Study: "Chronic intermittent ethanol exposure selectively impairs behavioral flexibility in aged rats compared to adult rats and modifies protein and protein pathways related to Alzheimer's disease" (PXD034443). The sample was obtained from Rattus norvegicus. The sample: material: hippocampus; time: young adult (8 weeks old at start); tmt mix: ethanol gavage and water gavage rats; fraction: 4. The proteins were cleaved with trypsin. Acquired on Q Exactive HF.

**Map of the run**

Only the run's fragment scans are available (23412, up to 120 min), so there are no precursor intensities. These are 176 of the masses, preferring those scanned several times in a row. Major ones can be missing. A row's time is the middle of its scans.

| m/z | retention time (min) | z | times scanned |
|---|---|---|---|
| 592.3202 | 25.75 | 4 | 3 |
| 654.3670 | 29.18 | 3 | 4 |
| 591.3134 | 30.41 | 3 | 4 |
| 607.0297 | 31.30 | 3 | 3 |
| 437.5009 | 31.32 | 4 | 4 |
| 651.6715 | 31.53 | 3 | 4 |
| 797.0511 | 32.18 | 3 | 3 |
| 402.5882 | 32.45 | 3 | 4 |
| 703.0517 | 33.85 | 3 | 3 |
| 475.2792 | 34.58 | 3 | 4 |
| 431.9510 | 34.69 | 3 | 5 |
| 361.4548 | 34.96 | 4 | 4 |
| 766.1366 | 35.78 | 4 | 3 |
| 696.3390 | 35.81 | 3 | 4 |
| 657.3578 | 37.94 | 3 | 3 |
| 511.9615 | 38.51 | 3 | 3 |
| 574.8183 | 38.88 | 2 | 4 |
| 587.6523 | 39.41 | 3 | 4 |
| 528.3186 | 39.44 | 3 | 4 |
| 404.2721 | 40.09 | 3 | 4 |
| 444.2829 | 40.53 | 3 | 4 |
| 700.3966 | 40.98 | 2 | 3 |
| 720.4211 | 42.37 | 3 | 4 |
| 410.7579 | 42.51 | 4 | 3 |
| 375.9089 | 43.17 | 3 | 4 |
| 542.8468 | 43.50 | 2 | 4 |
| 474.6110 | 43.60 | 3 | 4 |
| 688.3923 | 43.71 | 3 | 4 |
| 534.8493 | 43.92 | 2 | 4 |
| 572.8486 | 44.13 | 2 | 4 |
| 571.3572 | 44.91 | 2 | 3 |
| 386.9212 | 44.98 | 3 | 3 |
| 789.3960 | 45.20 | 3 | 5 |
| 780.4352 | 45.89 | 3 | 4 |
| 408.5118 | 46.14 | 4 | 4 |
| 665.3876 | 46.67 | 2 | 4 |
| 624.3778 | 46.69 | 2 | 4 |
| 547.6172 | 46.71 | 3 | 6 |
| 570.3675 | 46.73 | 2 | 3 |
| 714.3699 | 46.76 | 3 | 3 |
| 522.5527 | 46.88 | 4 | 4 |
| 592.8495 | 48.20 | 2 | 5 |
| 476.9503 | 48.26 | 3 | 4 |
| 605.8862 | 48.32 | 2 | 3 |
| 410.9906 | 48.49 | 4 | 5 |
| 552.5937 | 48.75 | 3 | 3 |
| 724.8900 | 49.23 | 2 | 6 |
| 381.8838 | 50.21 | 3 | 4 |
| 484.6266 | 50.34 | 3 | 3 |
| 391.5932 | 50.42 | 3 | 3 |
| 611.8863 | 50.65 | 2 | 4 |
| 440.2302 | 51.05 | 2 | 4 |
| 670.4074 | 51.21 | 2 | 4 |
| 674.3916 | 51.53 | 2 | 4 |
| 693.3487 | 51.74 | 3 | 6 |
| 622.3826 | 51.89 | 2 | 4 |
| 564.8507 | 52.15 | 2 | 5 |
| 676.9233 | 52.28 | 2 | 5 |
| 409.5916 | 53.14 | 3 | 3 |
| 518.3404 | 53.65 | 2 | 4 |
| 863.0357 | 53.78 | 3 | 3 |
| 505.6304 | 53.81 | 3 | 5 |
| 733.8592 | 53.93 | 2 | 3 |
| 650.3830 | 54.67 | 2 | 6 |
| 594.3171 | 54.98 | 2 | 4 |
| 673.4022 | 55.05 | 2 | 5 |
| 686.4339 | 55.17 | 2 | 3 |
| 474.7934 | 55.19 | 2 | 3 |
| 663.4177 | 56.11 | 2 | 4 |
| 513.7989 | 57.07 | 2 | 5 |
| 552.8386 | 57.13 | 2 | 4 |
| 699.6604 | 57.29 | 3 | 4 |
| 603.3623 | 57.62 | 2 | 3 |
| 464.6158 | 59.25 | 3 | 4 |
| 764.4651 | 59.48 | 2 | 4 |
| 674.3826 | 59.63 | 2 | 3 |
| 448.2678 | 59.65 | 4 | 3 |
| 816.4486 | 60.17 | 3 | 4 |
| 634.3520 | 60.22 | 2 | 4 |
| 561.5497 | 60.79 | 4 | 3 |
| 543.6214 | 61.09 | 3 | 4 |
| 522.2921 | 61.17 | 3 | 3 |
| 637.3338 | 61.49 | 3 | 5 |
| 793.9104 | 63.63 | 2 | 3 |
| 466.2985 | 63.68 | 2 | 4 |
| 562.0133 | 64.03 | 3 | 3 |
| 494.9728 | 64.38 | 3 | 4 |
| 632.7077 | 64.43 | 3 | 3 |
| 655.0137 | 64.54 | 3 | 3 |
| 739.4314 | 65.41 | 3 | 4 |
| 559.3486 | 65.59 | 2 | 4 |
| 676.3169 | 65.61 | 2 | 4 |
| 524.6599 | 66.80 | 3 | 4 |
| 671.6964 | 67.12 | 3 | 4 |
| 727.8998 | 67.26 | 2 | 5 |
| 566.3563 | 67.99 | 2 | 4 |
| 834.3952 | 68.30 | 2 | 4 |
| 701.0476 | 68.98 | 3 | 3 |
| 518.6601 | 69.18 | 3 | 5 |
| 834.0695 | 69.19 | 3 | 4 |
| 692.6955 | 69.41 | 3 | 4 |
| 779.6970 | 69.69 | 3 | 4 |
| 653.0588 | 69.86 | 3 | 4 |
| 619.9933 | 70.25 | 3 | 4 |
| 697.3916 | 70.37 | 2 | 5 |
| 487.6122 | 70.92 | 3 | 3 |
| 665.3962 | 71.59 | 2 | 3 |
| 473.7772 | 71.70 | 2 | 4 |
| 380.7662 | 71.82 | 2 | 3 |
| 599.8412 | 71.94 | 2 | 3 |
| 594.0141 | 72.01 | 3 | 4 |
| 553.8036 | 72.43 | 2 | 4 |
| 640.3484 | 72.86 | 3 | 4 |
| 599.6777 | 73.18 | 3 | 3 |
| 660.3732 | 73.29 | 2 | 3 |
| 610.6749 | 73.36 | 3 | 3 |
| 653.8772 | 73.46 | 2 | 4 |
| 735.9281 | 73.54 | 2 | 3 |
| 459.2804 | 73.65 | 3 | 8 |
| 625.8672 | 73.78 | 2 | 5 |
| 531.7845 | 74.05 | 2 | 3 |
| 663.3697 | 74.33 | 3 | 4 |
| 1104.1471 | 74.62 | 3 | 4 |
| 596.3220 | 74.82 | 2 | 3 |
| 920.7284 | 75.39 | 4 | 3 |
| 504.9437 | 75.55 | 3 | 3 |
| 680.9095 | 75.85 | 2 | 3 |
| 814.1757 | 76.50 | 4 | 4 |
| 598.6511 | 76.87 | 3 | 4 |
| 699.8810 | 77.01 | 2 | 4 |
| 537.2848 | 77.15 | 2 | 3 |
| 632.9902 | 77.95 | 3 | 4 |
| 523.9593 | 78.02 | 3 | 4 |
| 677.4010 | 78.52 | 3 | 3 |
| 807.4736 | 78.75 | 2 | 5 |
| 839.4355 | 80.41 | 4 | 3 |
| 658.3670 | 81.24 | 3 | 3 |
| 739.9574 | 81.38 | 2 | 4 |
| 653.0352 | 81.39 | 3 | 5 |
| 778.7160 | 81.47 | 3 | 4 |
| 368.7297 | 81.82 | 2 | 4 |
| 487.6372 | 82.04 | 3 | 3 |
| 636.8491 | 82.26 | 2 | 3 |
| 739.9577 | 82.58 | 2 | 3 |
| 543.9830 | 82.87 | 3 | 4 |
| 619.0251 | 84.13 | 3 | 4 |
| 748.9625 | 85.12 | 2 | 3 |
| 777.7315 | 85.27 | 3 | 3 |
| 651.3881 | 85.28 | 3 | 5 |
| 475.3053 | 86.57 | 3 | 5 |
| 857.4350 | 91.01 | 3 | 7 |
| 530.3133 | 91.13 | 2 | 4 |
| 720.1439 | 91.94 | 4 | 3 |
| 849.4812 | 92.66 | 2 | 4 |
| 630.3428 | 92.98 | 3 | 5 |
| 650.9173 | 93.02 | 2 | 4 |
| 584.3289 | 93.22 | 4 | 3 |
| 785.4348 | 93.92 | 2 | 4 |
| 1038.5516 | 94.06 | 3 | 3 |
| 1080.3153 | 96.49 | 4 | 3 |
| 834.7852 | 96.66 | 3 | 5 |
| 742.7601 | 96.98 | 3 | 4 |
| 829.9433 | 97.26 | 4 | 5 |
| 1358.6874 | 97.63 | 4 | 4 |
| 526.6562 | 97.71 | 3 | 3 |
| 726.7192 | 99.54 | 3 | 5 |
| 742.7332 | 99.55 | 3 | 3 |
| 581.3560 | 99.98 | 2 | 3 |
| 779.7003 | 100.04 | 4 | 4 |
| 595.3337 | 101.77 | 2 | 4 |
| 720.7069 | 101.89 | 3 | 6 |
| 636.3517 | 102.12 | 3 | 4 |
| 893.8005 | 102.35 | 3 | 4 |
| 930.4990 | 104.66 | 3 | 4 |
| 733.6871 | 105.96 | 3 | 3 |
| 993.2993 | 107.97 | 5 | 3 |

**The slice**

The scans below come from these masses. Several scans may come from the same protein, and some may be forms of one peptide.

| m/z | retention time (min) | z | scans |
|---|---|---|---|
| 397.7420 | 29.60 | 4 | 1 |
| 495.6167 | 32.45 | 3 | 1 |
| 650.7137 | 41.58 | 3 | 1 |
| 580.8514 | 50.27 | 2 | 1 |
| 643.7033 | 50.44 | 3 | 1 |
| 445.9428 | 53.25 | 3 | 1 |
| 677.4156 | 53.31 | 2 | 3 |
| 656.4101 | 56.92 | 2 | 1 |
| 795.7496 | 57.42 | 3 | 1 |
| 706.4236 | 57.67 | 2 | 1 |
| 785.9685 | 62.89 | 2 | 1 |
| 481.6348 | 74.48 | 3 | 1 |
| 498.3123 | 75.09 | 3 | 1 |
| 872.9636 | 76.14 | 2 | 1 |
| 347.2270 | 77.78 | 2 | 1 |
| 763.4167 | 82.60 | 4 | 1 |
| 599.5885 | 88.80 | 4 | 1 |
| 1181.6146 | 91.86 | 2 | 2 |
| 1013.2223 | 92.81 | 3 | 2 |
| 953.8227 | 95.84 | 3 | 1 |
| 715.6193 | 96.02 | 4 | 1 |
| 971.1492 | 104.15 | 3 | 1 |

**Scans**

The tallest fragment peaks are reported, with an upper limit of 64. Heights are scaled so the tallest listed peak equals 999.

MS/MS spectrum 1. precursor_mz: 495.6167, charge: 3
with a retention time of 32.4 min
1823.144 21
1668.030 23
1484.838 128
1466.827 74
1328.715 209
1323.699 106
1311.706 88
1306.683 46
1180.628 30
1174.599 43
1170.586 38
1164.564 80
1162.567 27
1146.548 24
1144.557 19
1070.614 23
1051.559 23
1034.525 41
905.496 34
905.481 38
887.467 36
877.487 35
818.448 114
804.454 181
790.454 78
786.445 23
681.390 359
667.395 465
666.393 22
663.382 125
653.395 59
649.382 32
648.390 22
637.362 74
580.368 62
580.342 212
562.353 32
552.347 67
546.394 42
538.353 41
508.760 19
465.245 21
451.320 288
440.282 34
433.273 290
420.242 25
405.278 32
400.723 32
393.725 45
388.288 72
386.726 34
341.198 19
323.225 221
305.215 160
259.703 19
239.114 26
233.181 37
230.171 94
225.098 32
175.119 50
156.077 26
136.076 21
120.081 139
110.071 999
ID: [+304.2071]-QFTHSEK[+304.2071]
Estimated confidence: 99%
Lower-ranked matches: nothing close
Source protein: Sestrin 3 (Sesn3, A0ABK0LZQ4)
Fragment annotation: H immonium = 110.071 | F immonium = 120.081 | internal HS = 225.098 | internal TH = 239.114 | whole tag = 305.215 | y4-H2O++ = 393.725 | b4-H2O++ = 400.723 | a1+ = 405.278 | b1+ = 433.273 | y1+ = 451.320 | b6-H2O++ = 508.760 | a2+ = 552.347 | y2-H2O+ = 562.353 | b2+ = 580.342 | y2+ = 580.368 | y3-H2O+ = 649.382 | a3+ = 653.395 | b3-H2O+ = 663.382 | y3+ = 667.395 | b3+ = 681.390 | y4-H2O+ = 786.445 | a4+ = 790.454 | y4+ = 804.454 | b4+ = 818.448 | a5+ = 877.487 | b5-H2O+ = 887.467 | b5+ = 905.481 | y5+ = 905.496 | b6+ = 1034.525 | precursor+ = 1484.838

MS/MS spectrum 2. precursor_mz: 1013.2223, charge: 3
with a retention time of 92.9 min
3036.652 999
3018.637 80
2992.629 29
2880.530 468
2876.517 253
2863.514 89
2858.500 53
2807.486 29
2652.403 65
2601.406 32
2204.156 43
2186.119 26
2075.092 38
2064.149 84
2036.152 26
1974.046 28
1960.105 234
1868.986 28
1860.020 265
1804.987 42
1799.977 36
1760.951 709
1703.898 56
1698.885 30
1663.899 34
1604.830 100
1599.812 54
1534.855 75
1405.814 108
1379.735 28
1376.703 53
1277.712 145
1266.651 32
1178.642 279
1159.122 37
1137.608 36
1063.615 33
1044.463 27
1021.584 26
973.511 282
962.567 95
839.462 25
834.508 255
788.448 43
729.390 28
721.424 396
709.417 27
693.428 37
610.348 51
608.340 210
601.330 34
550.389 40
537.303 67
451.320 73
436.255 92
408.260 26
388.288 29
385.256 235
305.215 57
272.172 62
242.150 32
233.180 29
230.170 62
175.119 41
ID: [+304.2071]-MTAILQTDVPEEK[+304.2071]PFQTDLPR
Estimated confidence: 99%
Lower-ranked matches: nothing close
Source protein: Ankyrin-3 (Ank3, O70511)
Fragment annotation: y1+ = 175.119 | internal LQ = 242.150 | y2+ = 272.172 | whole tag = 305.215 | y3+ = 385.256 | a1+ = 408.260 | b1+ = 436.255 | b2+ = 537.303 | y5+ = 601.330 | b3+ = 608.340 | a4+ = 693.428 | b4+ = 721.424 | y6+ = 729.390 | internal PEEK[+304.2071] = 788.448 | b5+ = 834.508 | b6+ = 962.567 | y8+ = 973.511 | b7+ = 1063.615 | y17++ = 1159.122 | b8+ = 1178.642 | b9+ = 1277.712 | y9+ = 1405.814 | y10+ = 1534.855 | y11+ = 1663.899 | y12+ = 1760.951 | y13+ = 1860.020 | y16+ = 2204.156

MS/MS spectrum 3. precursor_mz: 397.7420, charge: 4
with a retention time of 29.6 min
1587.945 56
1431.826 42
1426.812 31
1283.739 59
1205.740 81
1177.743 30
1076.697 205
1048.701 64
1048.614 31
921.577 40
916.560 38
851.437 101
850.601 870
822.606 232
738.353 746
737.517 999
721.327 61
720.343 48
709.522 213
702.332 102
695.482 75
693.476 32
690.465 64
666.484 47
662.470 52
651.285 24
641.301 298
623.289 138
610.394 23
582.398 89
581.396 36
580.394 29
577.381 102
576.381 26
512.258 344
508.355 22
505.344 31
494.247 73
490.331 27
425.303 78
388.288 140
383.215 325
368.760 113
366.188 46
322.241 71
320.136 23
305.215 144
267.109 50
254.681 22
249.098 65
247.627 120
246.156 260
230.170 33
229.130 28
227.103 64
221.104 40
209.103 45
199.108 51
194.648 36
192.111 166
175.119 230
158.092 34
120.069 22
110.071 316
ID: [+304.2071]-K[+304.2071]LPEEHAR
Estimated confidence: 99%
Lower-ranked matches: nothing close
Source protein: Protein kinase C iota type (Prkci, F1M7Y5) (or a close relative)
Fragment annotation: H immonium = 110.071 | y1-NH3+ = 158.092 | y1+ = 175.119 | y3++ = 192.111 | internal PE-CO = 199.108 | internal HA = 209.103 | internal PE = 227.103 | y2-NH3+ = 229.130 | y2+ = 246.156 | y4-H2O++ = 247.627 | internal EH-H2O = 249.098 | internal EH = 267.109 | whole tag = 305.215 | y3-NH3+ = 366.188 | y3+ = 383.215 | y4-H2O+ = 494.247 | y4+ = 512.258 | y5-H2O+ = 623.289 | y5+ = 641.301 | a1+ = 709.522 | y6-H2O+ = 720.343 | y6-NH3+ = 721.327 | b1+ = 737.517 | y6+ = 738.353 | a2+ = 822.606 | b2+ = 850.601 | y7+ = 851.437 | a4+ = 1048.701 | b4+ = 1076.697 | a5+ = 1177.743 | b5+ = 1205.740 | precursor+ = 1587.945

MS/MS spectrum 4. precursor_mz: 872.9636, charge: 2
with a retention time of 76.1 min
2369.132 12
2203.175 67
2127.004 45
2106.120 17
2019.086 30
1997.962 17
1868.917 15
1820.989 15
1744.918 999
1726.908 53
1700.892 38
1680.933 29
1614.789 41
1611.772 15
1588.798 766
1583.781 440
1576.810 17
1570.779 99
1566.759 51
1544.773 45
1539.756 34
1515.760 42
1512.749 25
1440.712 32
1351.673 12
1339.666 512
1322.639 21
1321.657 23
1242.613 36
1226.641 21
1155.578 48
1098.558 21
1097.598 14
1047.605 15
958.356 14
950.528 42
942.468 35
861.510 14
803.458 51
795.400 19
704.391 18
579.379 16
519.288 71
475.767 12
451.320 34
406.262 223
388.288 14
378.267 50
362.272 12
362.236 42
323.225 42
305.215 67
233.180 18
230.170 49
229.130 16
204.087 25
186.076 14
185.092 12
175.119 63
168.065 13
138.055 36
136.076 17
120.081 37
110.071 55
ID: [+304.2071]-TPSGGVFFESSVAR
Estimated confidence: 99%
Lower-ranked matches: nothing close
Source protein: Sushi domain containing 4 (Susd4, A0ABK0LUU3)
Fragment annotation: F immonium = 120.081 | y1+ = 175.119 | y2-NH3+ = 229.130 | whole tag = 305.215 | a1+ = 378.267 | b1+ = 406.262 | y5+ = 519.288 | b5+ = 704.391 | y7+ = 795.400 | b6+ = 803.458 | y8+ = 942.468 | b7+ = 950.528 | b8+ = 1097.598 | y10+ = 1098.558 | y11+ = 1155.578 | b9+ = 1226.641 | y12+ = 1242.613 | y13-H2O+ = 1321.657 | y13-NH3+ = 1322.639 | y13+ = 1339.666 | precursor+ = 1744.918

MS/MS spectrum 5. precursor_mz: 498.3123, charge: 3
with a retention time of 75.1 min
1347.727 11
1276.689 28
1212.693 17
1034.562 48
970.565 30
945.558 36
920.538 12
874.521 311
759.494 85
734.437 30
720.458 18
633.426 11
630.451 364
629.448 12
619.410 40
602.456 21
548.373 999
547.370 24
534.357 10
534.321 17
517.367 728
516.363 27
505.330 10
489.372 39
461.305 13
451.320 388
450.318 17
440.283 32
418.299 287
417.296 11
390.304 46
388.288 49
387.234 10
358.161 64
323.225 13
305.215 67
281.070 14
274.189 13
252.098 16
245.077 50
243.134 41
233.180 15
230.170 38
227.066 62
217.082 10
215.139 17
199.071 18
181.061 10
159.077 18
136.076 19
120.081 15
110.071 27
ID: [+304.2071]-LVIEDAPK[+304.2071]
Estimated confidence: 99%
Lower-ranked matches: nothing close
Source protein: Ankyrin-3 (Ank3, O70511)
Fragment annotation: internal IE-CO = 215.139 | internal ED-CO = 217.082 | internal ED-H2O = 227.066 | internal IE = 243.134 | internal ED = 245.077 | whole tag = 305.215 | internal IED = 358.161 | a1+ = 390.304 | b1+ = 418.299 | y1+ = 451.320 | a2+ = 489.372 | b2+ = 517.367 | y2+ = 548.373 | a3+ = 602.456 | y3+ = 619.410 | b3+ = 630.451 | y4+ = 734.437 | b4+ = 759.494 | b5+ = 874.521 | b6+ = 945.558

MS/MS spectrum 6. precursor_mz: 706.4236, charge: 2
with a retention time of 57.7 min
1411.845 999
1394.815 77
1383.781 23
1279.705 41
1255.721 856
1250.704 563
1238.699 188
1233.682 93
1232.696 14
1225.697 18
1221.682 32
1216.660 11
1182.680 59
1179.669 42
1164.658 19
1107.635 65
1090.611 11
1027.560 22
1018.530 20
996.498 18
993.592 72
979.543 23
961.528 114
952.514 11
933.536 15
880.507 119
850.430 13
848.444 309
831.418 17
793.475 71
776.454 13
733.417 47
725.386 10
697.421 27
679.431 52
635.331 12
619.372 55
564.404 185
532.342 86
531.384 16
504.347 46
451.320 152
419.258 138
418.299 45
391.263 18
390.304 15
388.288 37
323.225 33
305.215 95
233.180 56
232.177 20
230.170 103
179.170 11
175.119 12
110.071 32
ID: [+304.2071]-NLSNDLK[+304.2071]
Estimated confidence: 99%
Lower-ranked matches: nothing close
Source protein: Quinone oxidoreductase (Cryz, Q6AYT0)
Fragment annotation: whole tag = 305.215 | a1+ = 391.263 | b1+ = 419.258 | y1+ = 451.320 | a2+ = 504.347 | b2+ = 532.342 | y2+ = 564.404 | b3+ = 619.372 | y3+ = 679.431 | precursor-H2O++ = 697.421 | b4+ = 733.417 | y4-NH3+ = 776.454 | y4+ = 793.475 | b5-NH3+ = 831.418 | b5+ = 848.444 | y5+ = 880.507 | a6+ = 933.536 | b6+ = 961.528 | y6+ = 993.592 | precursor+ = 1411.845

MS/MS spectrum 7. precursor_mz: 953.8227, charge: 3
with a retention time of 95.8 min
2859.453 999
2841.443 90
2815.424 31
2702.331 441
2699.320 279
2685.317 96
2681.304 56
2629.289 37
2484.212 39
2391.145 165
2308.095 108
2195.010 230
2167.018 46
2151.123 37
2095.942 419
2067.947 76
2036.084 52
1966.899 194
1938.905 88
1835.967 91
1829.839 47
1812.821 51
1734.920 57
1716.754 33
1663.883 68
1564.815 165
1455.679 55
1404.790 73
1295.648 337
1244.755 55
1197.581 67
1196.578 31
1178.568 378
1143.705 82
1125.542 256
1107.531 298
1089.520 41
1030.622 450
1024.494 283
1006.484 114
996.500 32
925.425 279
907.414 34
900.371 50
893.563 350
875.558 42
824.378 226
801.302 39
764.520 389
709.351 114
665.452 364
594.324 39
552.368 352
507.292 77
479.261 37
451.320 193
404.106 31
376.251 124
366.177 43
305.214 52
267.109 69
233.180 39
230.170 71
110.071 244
ID: [+304.2071]-AMSDDTVTAVC[+57.0215]C[+57.0215]TLHEVITK[+304.2071]
Estimated confidence: 99%
Lower-ranked matches: nothing close
Source protein: Catenin delta 2 (Ctnnd2, F1M787)
Fragment annotation: H immonium = 110.071 | internal HE = 267.109 | whole tag = 305.214 | internal HEV = 366.177 | b1+ = 376.251 | y1+ = 451.320 | internal LHEV = 479.261 | b2+ = 507.292 | y2+ = 552.368 | b3+ = 594.324 | y3+ = 665.452 | b4+ = 709.351 | y4+ = 764.520 | b5+ = 824.378 | y5-H2O+ = 875.558 | y5+ = 893.563 | b6-H2O+ = 907.414 | b6+ = 925.425 | a7+ = 996.500 | b7-H2O+ = 1006.484 | b7+ = 1024.494 | y6+ = 1030.622 | b8-H2O+ = 1107.531 | b8+ = 1125.542 | y7+ = 1143.705 | b9-H2O+ = 1178.568 | b9+ = 1196.578 | y8+ = 1244.755 | b10+ = 1295.648 | y9+ = 1404.790 | b11+ = 1455.679 | y10+ = 1564.815 | y11+ = 1663.883 | b13+ = 1716.754 | y12+ = 1734.920 | b14+ = 1829.839 | y13+ = 1835.967 | a15+ = 1938.905 | b15+ = 1966.899 | y15+ = 2036.084 | a16+ = 2067.947 | b16+ = 2095.942 | y16+ = 2151.123 | a17+ = 2167.018 | b17+ = 2195.010 | b18+ = 2308.095 | b19-H2O+ = 2391.145 | y19+ = 2484.212 | precursor+ = 2859.453

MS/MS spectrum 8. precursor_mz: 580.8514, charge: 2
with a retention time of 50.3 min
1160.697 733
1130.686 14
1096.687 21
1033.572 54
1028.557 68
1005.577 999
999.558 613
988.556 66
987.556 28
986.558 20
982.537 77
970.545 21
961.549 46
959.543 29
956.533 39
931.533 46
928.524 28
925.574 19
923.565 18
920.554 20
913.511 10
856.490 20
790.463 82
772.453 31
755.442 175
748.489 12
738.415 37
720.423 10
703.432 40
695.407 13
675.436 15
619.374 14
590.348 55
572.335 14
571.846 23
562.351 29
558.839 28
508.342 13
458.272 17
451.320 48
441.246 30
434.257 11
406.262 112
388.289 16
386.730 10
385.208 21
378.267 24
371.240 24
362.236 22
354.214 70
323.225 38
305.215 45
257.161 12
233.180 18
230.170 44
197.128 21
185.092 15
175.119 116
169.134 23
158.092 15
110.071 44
ID: [+304.2071]-TPSISPVR
Estimated confidence: 99%
Lower-ranked matches: nothing close
Source protein: Catenin delta 2 (Ctnnd2, F1M787)
Fragment annotation: y1-NH3+ = 158.092 | y1+ = 175.119 | y2-NH3+ = 257.161 | whole tag = 305.215 | y3-NH3+ = 354.214 | y3+ = 371.240 | a1+ = 378.267 | internal PSIS = 385.208 | b1+ = 406.262 | y4-NH3+ = 441.246 | y4+ = 458.272 | a3+ = 562.351 | precursor-H2O++ = 571.846 | precursor-NH3++ = 572.335 | b3+ = 590.348 | a4+ = 675.436 | b4+ = 703.432 | y7-NH3+ = 738.415 | y7+ = 755.442 | b5-H2O+ = 772.453 | b5+ = 790.463 | precursor+ = 1160.697

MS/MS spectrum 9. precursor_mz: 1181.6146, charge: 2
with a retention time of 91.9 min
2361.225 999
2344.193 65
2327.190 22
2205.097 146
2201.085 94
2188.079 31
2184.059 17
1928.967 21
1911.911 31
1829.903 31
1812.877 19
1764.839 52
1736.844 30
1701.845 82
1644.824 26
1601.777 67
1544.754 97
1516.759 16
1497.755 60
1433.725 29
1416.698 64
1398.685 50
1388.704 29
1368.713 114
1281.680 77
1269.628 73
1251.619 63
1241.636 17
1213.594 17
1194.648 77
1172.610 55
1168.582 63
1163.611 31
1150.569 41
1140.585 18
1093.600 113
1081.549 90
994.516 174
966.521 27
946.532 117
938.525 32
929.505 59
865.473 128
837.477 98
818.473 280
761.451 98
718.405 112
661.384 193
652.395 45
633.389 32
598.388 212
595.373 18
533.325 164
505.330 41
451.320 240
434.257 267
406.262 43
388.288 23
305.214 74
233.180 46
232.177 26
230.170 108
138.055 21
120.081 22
ID: [+304.2071]-EVQGFESSTFQGYFK[+304.2071]
Estimated confidence: 99%
Lower-ranked matches: nothing close
Source protein: Gelsolin (Gsn, Q68FP1)
Fragment annotation: F immonium = 120.081 | whole tag = 305.214 | a1+ = 406.262 | b1+ = 434.257 | y1+ = 451.320 | a2+ = 505.330 | b2+ = 533.325 | y2+ = 598.388 | a3+ = 633.389 | b3+ = 661.384 | b4+ = 718.405 | y3+ = 761.451 | y4+ = 818.473 | a5+ = 837.477 | b5+ = 865.473 | y5-NH3+ = 929.505 | y5+ = 946.532 | a6+ = 966.521 | b6+ = 994.516 | b7+ = 1081.549 | y6+ = 1093.600 | a8+ = 1140.585 | b8-H2O+ = 1150.569 | b8+ = 1168.582 | precursor-H2O++ = 1172.610 | y7+ = 1194.648 | a9+ = 1241.636 | b9-H2O+ = 1251.619 | b9+ = 1269.628 | y8+ = 1281.680 | y9+ = 1368.713 | a10+ = 1388.704 | b10-H2O+ = 1398.685 | b10+ = 1416.698 | y10+ = 1497.755 | a11+ = 1516.759 | b11+ = 1544.754 | b12+ = 1601.777 | y11+ = 1644.824 | y12+ = 1701.845 | a13+ = 1736.844 | b13+ = 1764.839 | y13-NH3+ = 1812.877 | y13+ = 1829.903 | b14+ = 1911.911 | y14+ = 1928.967

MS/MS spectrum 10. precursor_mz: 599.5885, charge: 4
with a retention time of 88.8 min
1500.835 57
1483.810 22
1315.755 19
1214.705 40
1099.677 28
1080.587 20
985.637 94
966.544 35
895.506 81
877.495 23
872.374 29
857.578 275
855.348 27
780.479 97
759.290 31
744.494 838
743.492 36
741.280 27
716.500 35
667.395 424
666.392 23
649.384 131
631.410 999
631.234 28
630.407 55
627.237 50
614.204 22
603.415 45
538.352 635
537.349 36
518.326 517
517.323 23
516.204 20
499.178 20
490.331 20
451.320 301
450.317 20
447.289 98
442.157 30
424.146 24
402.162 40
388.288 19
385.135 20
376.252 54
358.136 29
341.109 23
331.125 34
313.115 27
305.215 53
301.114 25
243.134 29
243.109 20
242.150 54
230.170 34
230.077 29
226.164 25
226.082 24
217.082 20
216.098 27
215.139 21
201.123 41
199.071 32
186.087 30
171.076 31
ID: [+304.2071]-AAALLLQNDTNADIESK[+304.2071]
Estimated confidence: 99%
Lower-ranked matches: nothing close
Source protein: Ankyrin-3 (Ank3, O70511)
Fragment annotation: internal NA = 186.087 | internal DT-H2O = 199.071 | internal IE-CO = 215.139 | internal TN = 216.098 | internal DT = 217.082 | y1++ = 226.164 | internal ND = 230.077 | internal LQ = 242.150 | internal QN = 243.109 | internal IE = 243.134 | internal NAD = 301.114 | whole tag = 305.215 | internal NDT-H2O = 313.115 | internal NDT = 331.125 | internal QND = 358.136 | b1+ = 376.252 | internal DTNA = 402.162 | b2+ = 447.289 | y1+ = 451.320 | a3+ = 490.331 | b3+ = 518.326 | y2+ = 538.352 | a4+ = 603.415 | b4+ = 631.410 | y3-H2O+ = 649.384 | y3+ = 667.395 | a5+ = 716.500 | b5+ = 744.494 | y4+ = 780.479 | b6+ = 857.578 | y5-H2O+ = 877.495 | y5+ = 895.506 | y6+ = 966.544 | b7+ = 985.637 | y7+ = 1080.587 | b8+ = 1099.677 | b9+ = 1214.705 | b10+ = 1315.755 | b12-NH3+ = 1483.810 | b12+ = 1500.835

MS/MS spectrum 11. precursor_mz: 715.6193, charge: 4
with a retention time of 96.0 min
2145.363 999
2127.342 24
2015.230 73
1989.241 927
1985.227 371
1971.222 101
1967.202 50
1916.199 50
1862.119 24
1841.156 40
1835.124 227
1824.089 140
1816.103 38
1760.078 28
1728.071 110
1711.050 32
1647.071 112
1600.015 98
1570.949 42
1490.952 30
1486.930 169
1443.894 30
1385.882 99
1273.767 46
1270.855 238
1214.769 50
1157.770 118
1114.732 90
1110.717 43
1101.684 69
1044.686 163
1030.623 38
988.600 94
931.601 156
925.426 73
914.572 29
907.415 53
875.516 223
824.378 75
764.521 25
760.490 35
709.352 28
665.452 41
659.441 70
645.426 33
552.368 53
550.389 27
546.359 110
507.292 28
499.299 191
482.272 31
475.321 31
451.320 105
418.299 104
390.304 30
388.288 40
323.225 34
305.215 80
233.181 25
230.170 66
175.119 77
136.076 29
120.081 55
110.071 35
Same neutral mass as scan 7, in a different charge state and at about the same time. Shared peaks include scan 7's b4+, b5+, b6+, y1+, y2+, y3+, y4+ and y6+.
ID: [+304.2071]-AMSDDTVTAVC[+57.0215]C[+57.0215]TLHEVITK[+304.2071]
Estimated confidence: 90%
Lower-ranked matches: nothing close
Source protein: Catenin delta 2 (Ctnnd2, F1M787)
Fragment annotation: H immonium = 110.071 | whole tag = 305.215 | y1+ = 451.320 | b2+ = 507.292 | y2+ = 552.368 | y3+ = 665.452 | b4+ = 709.352 | y4+ = 764.521 | b5+ = 824.378 | b6-H2O+ = 907.415 | b6+ = 925.426 | y6+ = 1030.623

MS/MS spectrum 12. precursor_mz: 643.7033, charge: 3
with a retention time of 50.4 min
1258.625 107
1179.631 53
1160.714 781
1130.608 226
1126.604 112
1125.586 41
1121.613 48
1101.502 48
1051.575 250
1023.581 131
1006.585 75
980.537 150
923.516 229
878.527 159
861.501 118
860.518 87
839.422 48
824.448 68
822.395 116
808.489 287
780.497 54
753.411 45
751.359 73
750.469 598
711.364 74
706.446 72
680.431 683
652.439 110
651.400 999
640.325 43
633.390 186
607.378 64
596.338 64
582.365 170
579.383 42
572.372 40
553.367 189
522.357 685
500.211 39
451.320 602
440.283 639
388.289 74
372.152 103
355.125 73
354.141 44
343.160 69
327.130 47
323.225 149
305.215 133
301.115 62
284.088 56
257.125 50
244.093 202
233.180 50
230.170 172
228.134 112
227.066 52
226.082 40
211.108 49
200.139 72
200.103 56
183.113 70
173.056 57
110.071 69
ID: [+304.2071]-YLVQDGAQVEAK[+304.2071]
Estimated confidence: 99%
Lower-ranked matches: nothing close
Source protein: Ankyrin-3 (Ank3, O70511)
Fragment annotation: internal DG = 173.056 | internal AQ = 200.103 | internal VQ-CO = 200.139 | internal VQ = 228.134 | internal QD = 244.093 | internal GAQ = 257.125 | internal QDG = 301.115 | whole tag = 305.215 | internal VQD = 343.160 | internal QDGA = 372.152 | a1+ = 440.283 | y1+ = 451.320 | y2+ = 522.357 | a2+ = 553.367 | y3-H2O+ = 633.390 | y3+ = 651.400 | a3+ = 652.439 | b3+ = 680.431 | y4+ = 750.469 | a4+ = 780.497 | b4+ = 808.489 | y5-H2O+ = 860.518 | y5-NH3+ = 861.501 | y5+ = 878.527 | b5+ = 923.516 | b6+ = 980.537 | y7+ = 1006.585 | a7+ = 1023.581 | b7+ = 1051.575 | y8+ = 1121.613 | b8+ = 1179.631

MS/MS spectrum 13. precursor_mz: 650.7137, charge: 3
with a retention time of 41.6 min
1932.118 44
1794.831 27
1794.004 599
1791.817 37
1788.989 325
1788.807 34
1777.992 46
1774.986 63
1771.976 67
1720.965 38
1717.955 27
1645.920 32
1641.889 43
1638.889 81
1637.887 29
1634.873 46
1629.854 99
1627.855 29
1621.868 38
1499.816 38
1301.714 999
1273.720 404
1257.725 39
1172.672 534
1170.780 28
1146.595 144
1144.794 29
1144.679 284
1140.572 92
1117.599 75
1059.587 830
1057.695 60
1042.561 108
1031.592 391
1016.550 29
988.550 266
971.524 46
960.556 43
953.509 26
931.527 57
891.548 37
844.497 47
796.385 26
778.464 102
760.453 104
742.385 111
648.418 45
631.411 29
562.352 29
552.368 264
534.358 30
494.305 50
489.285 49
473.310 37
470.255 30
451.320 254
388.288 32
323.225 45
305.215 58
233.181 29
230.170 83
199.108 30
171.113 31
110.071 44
ID: [+304.2071]-GR[+14.0157]GSPASGALEPTK[+304.2071]
Estimated confidence: 80%
Lower-ranked matches: nothing close
Source protein: Breakpoint cluster region protein (Bcr, F1LXF1), if the peptide is right
Fragment annotation: internal PT-CO = 171.113 | internal PT = 199.108 | whole tag = 305.215 | y1+ = 451.320 | y2-H2O+ = 534.358 | y2+ = 552.368 | y3-H2O+ = 631.411 | y4-H2O+ = 760.453 | y4+ = 778.464 | b6+ = 844.497 | y5+ = 891.548 | b7+ = 931.527 | a8+ = 960.556 | b8-NH3+ = 971.524 | b8+ = 988.550 | a9+ = 1031.592 | b9-NH3+ = 1042.561 | b9+ = 1059.587 | a10+ = 1144.679 | b10+ = 1172.672 | a11+ = 1273.720 | b11+ = 1301.714 | b13+ = 1499.816

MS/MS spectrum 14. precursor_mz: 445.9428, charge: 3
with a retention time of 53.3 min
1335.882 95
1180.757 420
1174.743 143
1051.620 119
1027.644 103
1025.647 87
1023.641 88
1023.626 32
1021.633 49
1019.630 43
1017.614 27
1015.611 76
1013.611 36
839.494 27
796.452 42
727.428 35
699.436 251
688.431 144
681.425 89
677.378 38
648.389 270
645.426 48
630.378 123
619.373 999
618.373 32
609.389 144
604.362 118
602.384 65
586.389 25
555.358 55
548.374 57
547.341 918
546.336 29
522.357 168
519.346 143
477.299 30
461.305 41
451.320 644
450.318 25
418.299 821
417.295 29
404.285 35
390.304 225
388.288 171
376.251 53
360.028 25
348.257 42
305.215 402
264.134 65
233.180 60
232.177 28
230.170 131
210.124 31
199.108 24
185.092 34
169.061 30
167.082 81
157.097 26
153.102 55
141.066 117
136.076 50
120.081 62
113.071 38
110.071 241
ID: [+304.2071]-LETPS[-18.0106]AK[+304.2071]
Estimated confidence: 35%
Lower-ranked matches: [+304.2071]-LET[-18.0106]PSAK[+304.2071], 5%
Too few site-determining ions to place the modification firmly.
Source protein: Long-chain specific acyl-CoA dehydrogenase, mitochondrial (Acadl, P15650), if the peptide is right
Fragment annotation, assuming the first: internal S[-18.0106]A-CO = 113.071 | internal S[-18.0106]A = 141.066 | internal PS[-18.0106] = 167.082 | internal TP = 199.108 | whole tag = 305.215 | a1+ = 390.304 | b1+ = 418.299 | y1+ = 451.320 | a2+ = 519.346 | y2+ = 522.357 | b2+ = 547.341 | b3-H2O+ = 630.378 | b3+ = 648.389 | y4+ = 688.431 | b4-H2O+ = 727.428 | b5-H2O+ = 796.452

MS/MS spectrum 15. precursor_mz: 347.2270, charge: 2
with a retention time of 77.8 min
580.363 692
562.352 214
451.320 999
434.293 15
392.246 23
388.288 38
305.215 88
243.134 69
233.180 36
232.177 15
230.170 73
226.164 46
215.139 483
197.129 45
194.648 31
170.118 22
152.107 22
ID: unidentified

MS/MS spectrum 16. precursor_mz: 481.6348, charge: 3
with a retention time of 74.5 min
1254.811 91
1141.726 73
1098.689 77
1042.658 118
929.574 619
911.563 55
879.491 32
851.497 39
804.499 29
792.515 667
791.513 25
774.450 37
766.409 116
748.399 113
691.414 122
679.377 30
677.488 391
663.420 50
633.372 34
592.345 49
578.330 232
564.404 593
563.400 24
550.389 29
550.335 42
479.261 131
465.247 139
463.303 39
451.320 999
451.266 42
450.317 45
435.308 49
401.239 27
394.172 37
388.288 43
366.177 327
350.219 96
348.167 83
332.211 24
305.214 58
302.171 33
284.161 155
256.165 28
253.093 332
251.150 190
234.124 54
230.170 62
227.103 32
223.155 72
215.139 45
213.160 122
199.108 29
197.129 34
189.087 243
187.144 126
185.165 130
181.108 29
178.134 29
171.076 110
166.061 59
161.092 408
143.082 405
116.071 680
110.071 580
ID: STLVLHDLLK[+304.2071]
Estimated confidence: 99%
Lower-ranked matches: nothing close
Source protein: Breakpoint cluster region protein (Bcr, F1LXF1) (or a close relative)
Fragment annotation: H immonium = 110.071 | a2+ = 161.092 | b2-H2O+ = 171.076 | internal LV-CO = 185.165 | internal TL-CO = 187.144 | b2+ = 189.087 | internal TL-H2O = 197.129 | internal LV = 213.160 | internal TL = 215.139 | internal LH-CO = 223.155 | internal LH = 251.150 | internal HD = 253.093 | b3-H2O+ = 284.161 | b3+ = 302.171 | whole tag = 305.214 | internal VLH = 350.219 | internal LHD = 366.177 | b4+ = 401.239 | y1+ = 451.320 | internal LVLH = 463.303 | internal VLHD = 465.247 | internal LHDL = 479.261 | y2+ = 564.404 | b6-H2O+ = 633.372 | y3+ = 677.488 | b7-H2O+ = 748.399 | b7+ = 766.409 | y4+ = 792.515 | a8+ = 851.497 | b8+ = 879.491 | y5-H2O+ = 911.563 | y5+ = 929.574 | y6+ = 1042.658 | y7+ = 1141.726 | y8+ = 1254.811

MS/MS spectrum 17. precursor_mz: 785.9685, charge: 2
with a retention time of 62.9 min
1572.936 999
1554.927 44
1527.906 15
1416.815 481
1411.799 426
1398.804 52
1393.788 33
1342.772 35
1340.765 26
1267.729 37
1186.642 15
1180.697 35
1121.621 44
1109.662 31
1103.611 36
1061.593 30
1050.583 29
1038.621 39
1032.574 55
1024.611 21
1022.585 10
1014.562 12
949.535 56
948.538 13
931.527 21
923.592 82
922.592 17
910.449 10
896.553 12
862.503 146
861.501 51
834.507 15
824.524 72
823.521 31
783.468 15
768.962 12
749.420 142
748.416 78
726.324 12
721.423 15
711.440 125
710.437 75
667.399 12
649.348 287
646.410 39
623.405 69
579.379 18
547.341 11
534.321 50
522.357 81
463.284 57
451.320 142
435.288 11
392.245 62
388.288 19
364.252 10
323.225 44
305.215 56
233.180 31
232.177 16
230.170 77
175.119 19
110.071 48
ID: [+304.2071]-SAADVISTAK[+304.2071]
Estimated confidence: 99%
Lower-ranked matches: nothing close
Source protein: Ankyrin-3 (Ank3, O70511)
Fragment annotation: whole tag = 305.215 | a1+ = 364.252 | b1+ = 392.245 | a2+ = 435.288 | y1+ = 451.320 | b2+ = 463.284 | y2+ = 522.357 | b3+ = 534.321 | y3+ = 623.405 | b4+ = 649.348 | y4+ = 710.437 | b5+ = 748.416 | y5+ = 823.521 | b6+ = 861.501 | y6+ = 922.592 | b7+ = 948.538

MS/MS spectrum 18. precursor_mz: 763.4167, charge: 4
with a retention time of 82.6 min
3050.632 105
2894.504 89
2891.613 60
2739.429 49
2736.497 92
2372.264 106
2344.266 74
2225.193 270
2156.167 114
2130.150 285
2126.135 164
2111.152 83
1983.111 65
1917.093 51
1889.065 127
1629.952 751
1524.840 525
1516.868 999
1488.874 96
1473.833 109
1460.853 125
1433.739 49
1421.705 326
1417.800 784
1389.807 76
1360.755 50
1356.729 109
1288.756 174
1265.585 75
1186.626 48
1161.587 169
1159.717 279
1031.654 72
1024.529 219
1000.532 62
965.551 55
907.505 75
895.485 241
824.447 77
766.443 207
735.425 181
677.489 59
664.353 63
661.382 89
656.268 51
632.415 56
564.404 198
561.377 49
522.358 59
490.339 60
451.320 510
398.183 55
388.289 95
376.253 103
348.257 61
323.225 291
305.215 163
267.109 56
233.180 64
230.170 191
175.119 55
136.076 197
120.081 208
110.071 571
ID: [+304.2071]-K[+304.2071]FFQEEVIPYHEEWEK[+304.2071]
Estimated confidence: 99%
Lower-ranked matches: nothing close
Source protein: Long-chain specific acyl-CoA dehydrogenase, mitochondrial (Acadl, P15650)
Fragment annotation: H immonium = 110.071 | F immonium = 120.081 | Y immonium = 136.076 | internal HE = 267.109 | whole tag = 305.215 | internal PYH = 398.183 | y1+ = 451.320 | internal PYHEE = 656.268 | y3+ = 766.443 | y4+ = 895.485 | y5+ = 1024.529 | b3+ = 1031.654 | b4+ = 1159.717 | y6+ = 1161.587 | b5+ = 1288.756 | a6+ = 1389.807 | b6+ = 1417.800 | y8+ = 1421.705 | a7+ = 1488.874 | b7+ = 1516.868 | b8+ = 1629.952 | b12+ = 2156.167 | precursor+ = 3050.632

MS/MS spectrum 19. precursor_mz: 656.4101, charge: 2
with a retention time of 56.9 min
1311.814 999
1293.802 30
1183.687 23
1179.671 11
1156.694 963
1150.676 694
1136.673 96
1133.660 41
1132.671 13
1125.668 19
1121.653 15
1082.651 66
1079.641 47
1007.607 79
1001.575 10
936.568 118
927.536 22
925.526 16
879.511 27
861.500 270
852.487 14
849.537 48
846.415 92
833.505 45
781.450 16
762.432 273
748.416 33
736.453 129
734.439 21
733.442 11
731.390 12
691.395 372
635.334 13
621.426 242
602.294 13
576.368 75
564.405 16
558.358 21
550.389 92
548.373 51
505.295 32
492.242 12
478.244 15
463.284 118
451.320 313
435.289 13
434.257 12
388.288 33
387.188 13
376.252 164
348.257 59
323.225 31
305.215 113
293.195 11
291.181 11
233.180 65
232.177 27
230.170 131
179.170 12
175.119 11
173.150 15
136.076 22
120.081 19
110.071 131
ID: [+304.2071]-ASIDAVK[+304.2071]
Estimated confidence: 99%
Lower-ranked matches: nothing close
Source protein: Collagen alpha-1(VI) chain (Col6a1, D3ZUL3)
Fragment annotation: whole tag = 305.215 | a1+ = 348.257 | b1+ = 376.252 | internal SIDA = 387.188 | a2+ = 435.289 | y1+ = 451.320 | b2+ = 463.284 | a3+ = 548.373 | y2+ = 550.389 | b3-H2O+ = 558.358 | b3+ = 576.368 | y3+ = 621.426 | b4+ = 691.395 | a5+ = 734.439 | y4+ = 736.453 | b5+ = 762.432 | a6+ = 833.505 | y5+ = 849.537 | b6+ = 861.500 | y6+ = 936.568 | precursor+ = 1311.814

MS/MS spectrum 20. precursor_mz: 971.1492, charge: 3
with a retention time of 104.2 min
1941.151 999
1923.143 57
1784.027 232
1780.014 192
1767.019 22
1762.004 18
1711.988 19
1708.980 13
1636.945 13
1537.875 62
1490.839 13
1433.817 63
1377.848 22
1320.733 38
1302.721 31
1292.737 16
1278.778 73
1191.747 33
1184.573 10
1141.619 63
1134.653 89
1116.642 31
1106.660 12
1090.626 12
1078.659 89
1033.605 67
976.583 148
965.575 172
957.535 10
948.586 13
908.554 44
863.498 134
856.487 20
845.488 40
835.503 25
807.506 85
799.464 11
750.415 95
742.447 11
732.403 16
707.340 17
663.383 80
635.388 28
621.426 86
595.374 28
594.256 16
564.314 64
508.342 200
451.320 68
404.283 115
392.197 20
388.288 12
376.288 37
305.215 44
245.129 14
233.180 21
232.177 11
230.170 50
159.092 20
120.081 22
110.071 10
ID: SDPFFILPSFQSESSTPSTGGFSGK[+304.2071]
Estimated confidence: 90%
Lower-ranked matches: nothing close
Source protein: ARFGEF family member 3 (Arfgef3, A0A8I5ZMK5)
Fragment annotation: F immonium = 120.081 | whole tag = 305.215 | y1+ = 451.320 | y2+ = 508.342 | b5+ = 594.256 | y3+ = 595.374 | b6+ = 707.340 | y4+ = 742.447 | y5+ = 799.464 | y6+ = 856.487 | y7+ = 957.535 | y9+ = 1141.619

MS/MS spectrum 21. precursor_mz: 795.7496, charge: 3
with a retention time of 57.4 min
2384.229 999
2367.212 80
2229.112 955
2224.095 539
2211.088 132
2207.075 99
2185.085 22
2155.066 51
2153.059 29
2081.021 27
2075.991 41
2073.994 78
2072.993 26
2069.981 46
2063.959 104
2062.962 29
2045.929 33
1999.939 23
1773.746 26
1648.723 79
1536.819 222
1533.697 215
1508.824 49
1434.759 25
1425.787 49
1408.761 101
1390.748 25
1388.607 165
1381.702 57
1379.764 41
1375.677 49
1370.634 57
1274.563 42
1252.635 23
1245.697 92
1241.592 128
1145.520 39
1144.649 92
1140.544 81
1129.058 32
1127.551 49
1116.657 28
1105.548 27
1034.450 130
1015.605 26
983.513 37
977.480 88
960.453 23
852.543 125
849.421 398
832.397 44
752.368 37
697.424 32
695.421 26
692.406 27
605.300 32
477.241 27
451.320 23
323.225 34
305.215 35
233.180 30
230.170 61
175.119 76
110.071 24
ID: [+304.2071]-K[+304.2071]DYETYQPFQNSTR
Estimated confidence: 99%
Lower-ranked matches: nothing close
Source protein: Catenin delta 2 (Ctnnd2, F1M787)
Fragment annotation: y1+ = 175.119 | whole tag = 305.215 | y4+ = 477.241 | y5+ = 605.300 | y6+ = 752.368 | y7-NH3+ = 832.397 | y7+ = 849.421 | b2+ = 852.543 | y8-NH3+ = 960.453 | y8+ = 977.480 | b3+ = 1015.605 | a4+ = 1116.657 | y9+ = 1140.544 | b4+ = 1144.649 | y10+ = 1241.592 | b5+ = 1245.697 | y11+ = 1370.634 | b6-H2O+ = 1390.748 | b6+ = 1408.761 | a7+ = 1508.824 | y12+ = 1533.697 | b7+ = 1536.819 | y13+ = 1648.723

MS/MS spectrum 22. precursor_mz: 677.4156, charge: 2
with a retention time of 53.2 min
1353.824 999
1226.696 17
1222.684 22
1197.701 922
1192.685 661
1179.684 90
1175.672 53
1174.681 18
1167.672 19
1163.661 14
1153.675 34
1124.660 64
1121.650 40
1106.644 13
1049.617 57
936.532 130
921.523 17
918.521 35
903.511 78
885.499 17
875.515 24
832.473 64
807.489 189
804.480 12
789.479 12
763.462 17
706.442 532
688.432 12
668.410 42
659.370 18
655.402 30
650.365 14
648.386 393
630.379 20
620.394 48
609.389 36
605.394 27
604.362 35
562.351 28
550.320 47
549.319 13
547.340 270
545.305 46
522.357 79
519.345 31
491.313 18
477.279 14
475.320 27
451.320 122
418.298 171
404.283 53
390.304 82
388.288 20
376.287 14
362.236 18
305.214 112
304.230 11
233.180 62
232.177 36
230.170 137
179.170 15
ID: [+304.2071]-LETPSAK[+304.2071]
Estimated confidence: 99%
Lower-ranked matches: nothing close
Source protein: Long-chain specific acyl-CoA dehydrogenase, mitochondrial (Acadl, P15650)
Fragment annotation: whole tag = 305.214 | a1+ = 390.304 | b1+ = 418.298 | y1+ = 451.320 | a2+ = 519.345 | y2+ = 522.357 | b2+ = 547.340 | y3+ = 609.389 | a3+ = 620.394 | b3-H2O+ = 630.379 | b3+ = 648.386 | precursor-H2O++ = 668.410 | y4-H2O+ = 688.432 | y4+ = 706.442 | y5-H2O+ = 789.479 | a5+ = 804.480 | y5+ = 807.489 | b5+ = 832.473 | a6+ = 875.515 | b6-H2O+ = 885.499 | b6+ = 903.511 | y6-H2O+ = 918.521 | y6+ = 936.532 | precursor+ = 1353.824

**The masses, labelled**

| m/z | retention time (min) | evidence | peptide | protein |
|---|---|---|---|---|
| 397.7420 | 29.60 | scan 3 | [+304.2071]-K[+304.2071]LPEEHAR | Prkci (or a close relative) |
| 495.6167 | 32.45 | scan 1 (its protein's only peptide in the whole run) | [+304.2071]-QFTHSEK[+304.2071] | Sesn3 (rests on one peptide) |
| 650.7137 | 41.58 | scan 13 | [+304.2071]-GR[+14.0157]GSPASGALEPTK[+304.2071] (uncertain) | Bcr, if the peptide is right |
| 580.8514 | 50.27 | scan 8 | [+304.2071]-TPSISPVR | Ctnnd2 |
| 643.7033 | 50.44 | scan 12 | [+304.2071]-YLVQDGAQVEAK[+304.2071] | Ank3 |
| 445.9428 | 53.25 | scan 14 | [+304.2071]-LETPS[-18.0106]AK[+304.2071] (only a guess) | Acadl, if the peptide is right |
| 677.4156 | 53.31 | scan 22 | [+304.2071]-LETPSAK[+304.2071] | Acadl |
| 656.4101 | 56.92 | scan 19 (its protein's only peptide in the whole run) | [+304.2071]-ASIDAVK[+304.2071] | Col6a1 (rests on one peptide) |
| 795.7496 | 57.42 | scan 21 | [+304.2071]-K[+304.2071]DYETYQPFQNSTR | Ctnnd2 |
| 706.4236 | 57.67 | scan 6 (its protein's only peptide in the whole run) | [+304.2071]-NLSNDLK[+304.2071] | Cryz (rests on one peptide) |
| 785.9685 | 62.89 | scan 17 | [+304.2071]-SAADVISTAK[+304.2071] | Ank3 |
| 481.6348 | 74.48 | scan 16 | STLVLHDLLK[+304.2071] | Bcr (or a close relative) |
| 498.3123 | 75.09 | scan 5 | [+304.2071]-LVIEDAPK[+304.2071] | Ank3 |
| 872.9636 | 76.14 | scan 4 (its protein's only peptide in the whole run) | [+304.2071]-TPSGGVFFESSVAR | Susd4 (rests on one peptide) |
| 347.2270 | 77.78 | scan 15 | no label | - |
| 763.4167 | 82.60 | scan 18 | [+304.2071]-K[+304.2071]FFQEEVIPYHEEWEK[+304.2071] | Acadl |
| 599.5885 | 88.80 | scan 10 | [+304.2071]-AAALLLQNDTNADIESK[+304.2071] | Ank3 |
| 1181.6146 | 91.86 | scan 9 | [+304.2071]-EVQGFESSTFQGYFK[+304.2071] | Gsn |
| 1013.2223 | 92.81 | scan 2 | [+304.2071]-MTAILQTDVPEEK[+304.2071]PFQTDLPR | Ank3 |
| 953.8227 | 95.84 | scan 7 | [+304.2071]-AMSDDTVTAVC[+57.0215]C[+57.0215]TLHEVITK[+304.2071] | Ctnnd2 |
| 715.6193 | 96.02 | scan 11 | [+304.2071]-AMSDDTVTAVC[+57.0215]C[+57.0215]TLHEVITK[+304.2071] | Ctnnd2 |
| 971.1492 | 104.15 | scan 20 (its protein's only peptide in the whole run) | SDPFFILPSFQSESSTPSTGGFSGK[+304.2071] | Arfgef3 (rests on one peptide) |

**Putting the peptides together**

- Scans 2, 5, 10, 12 and 17: 5 peptides of Ankyrin-3 (Ank3, O70511). These scans cover residues 217-233, 492-503, 1683-1692, 1915-1935 and 2559-2566 of its 2622 residues.
- Scans 7, 8, 11 and 21: 3 peptides of Catenin delta 2 (Ctnnd2, F1M787). These scans cover residues 976-995, 1078-1085 and 1174-1187 of its 1247 residues.
- Scans 18 and 22: 2 peptides of Long-chain specific acyl-CoA dehydrogenase, mitochondrial (Acadl, P15650). These scans cover residues 36-42 and 66-81 of its 430 residues. Scan 14 may belong here too.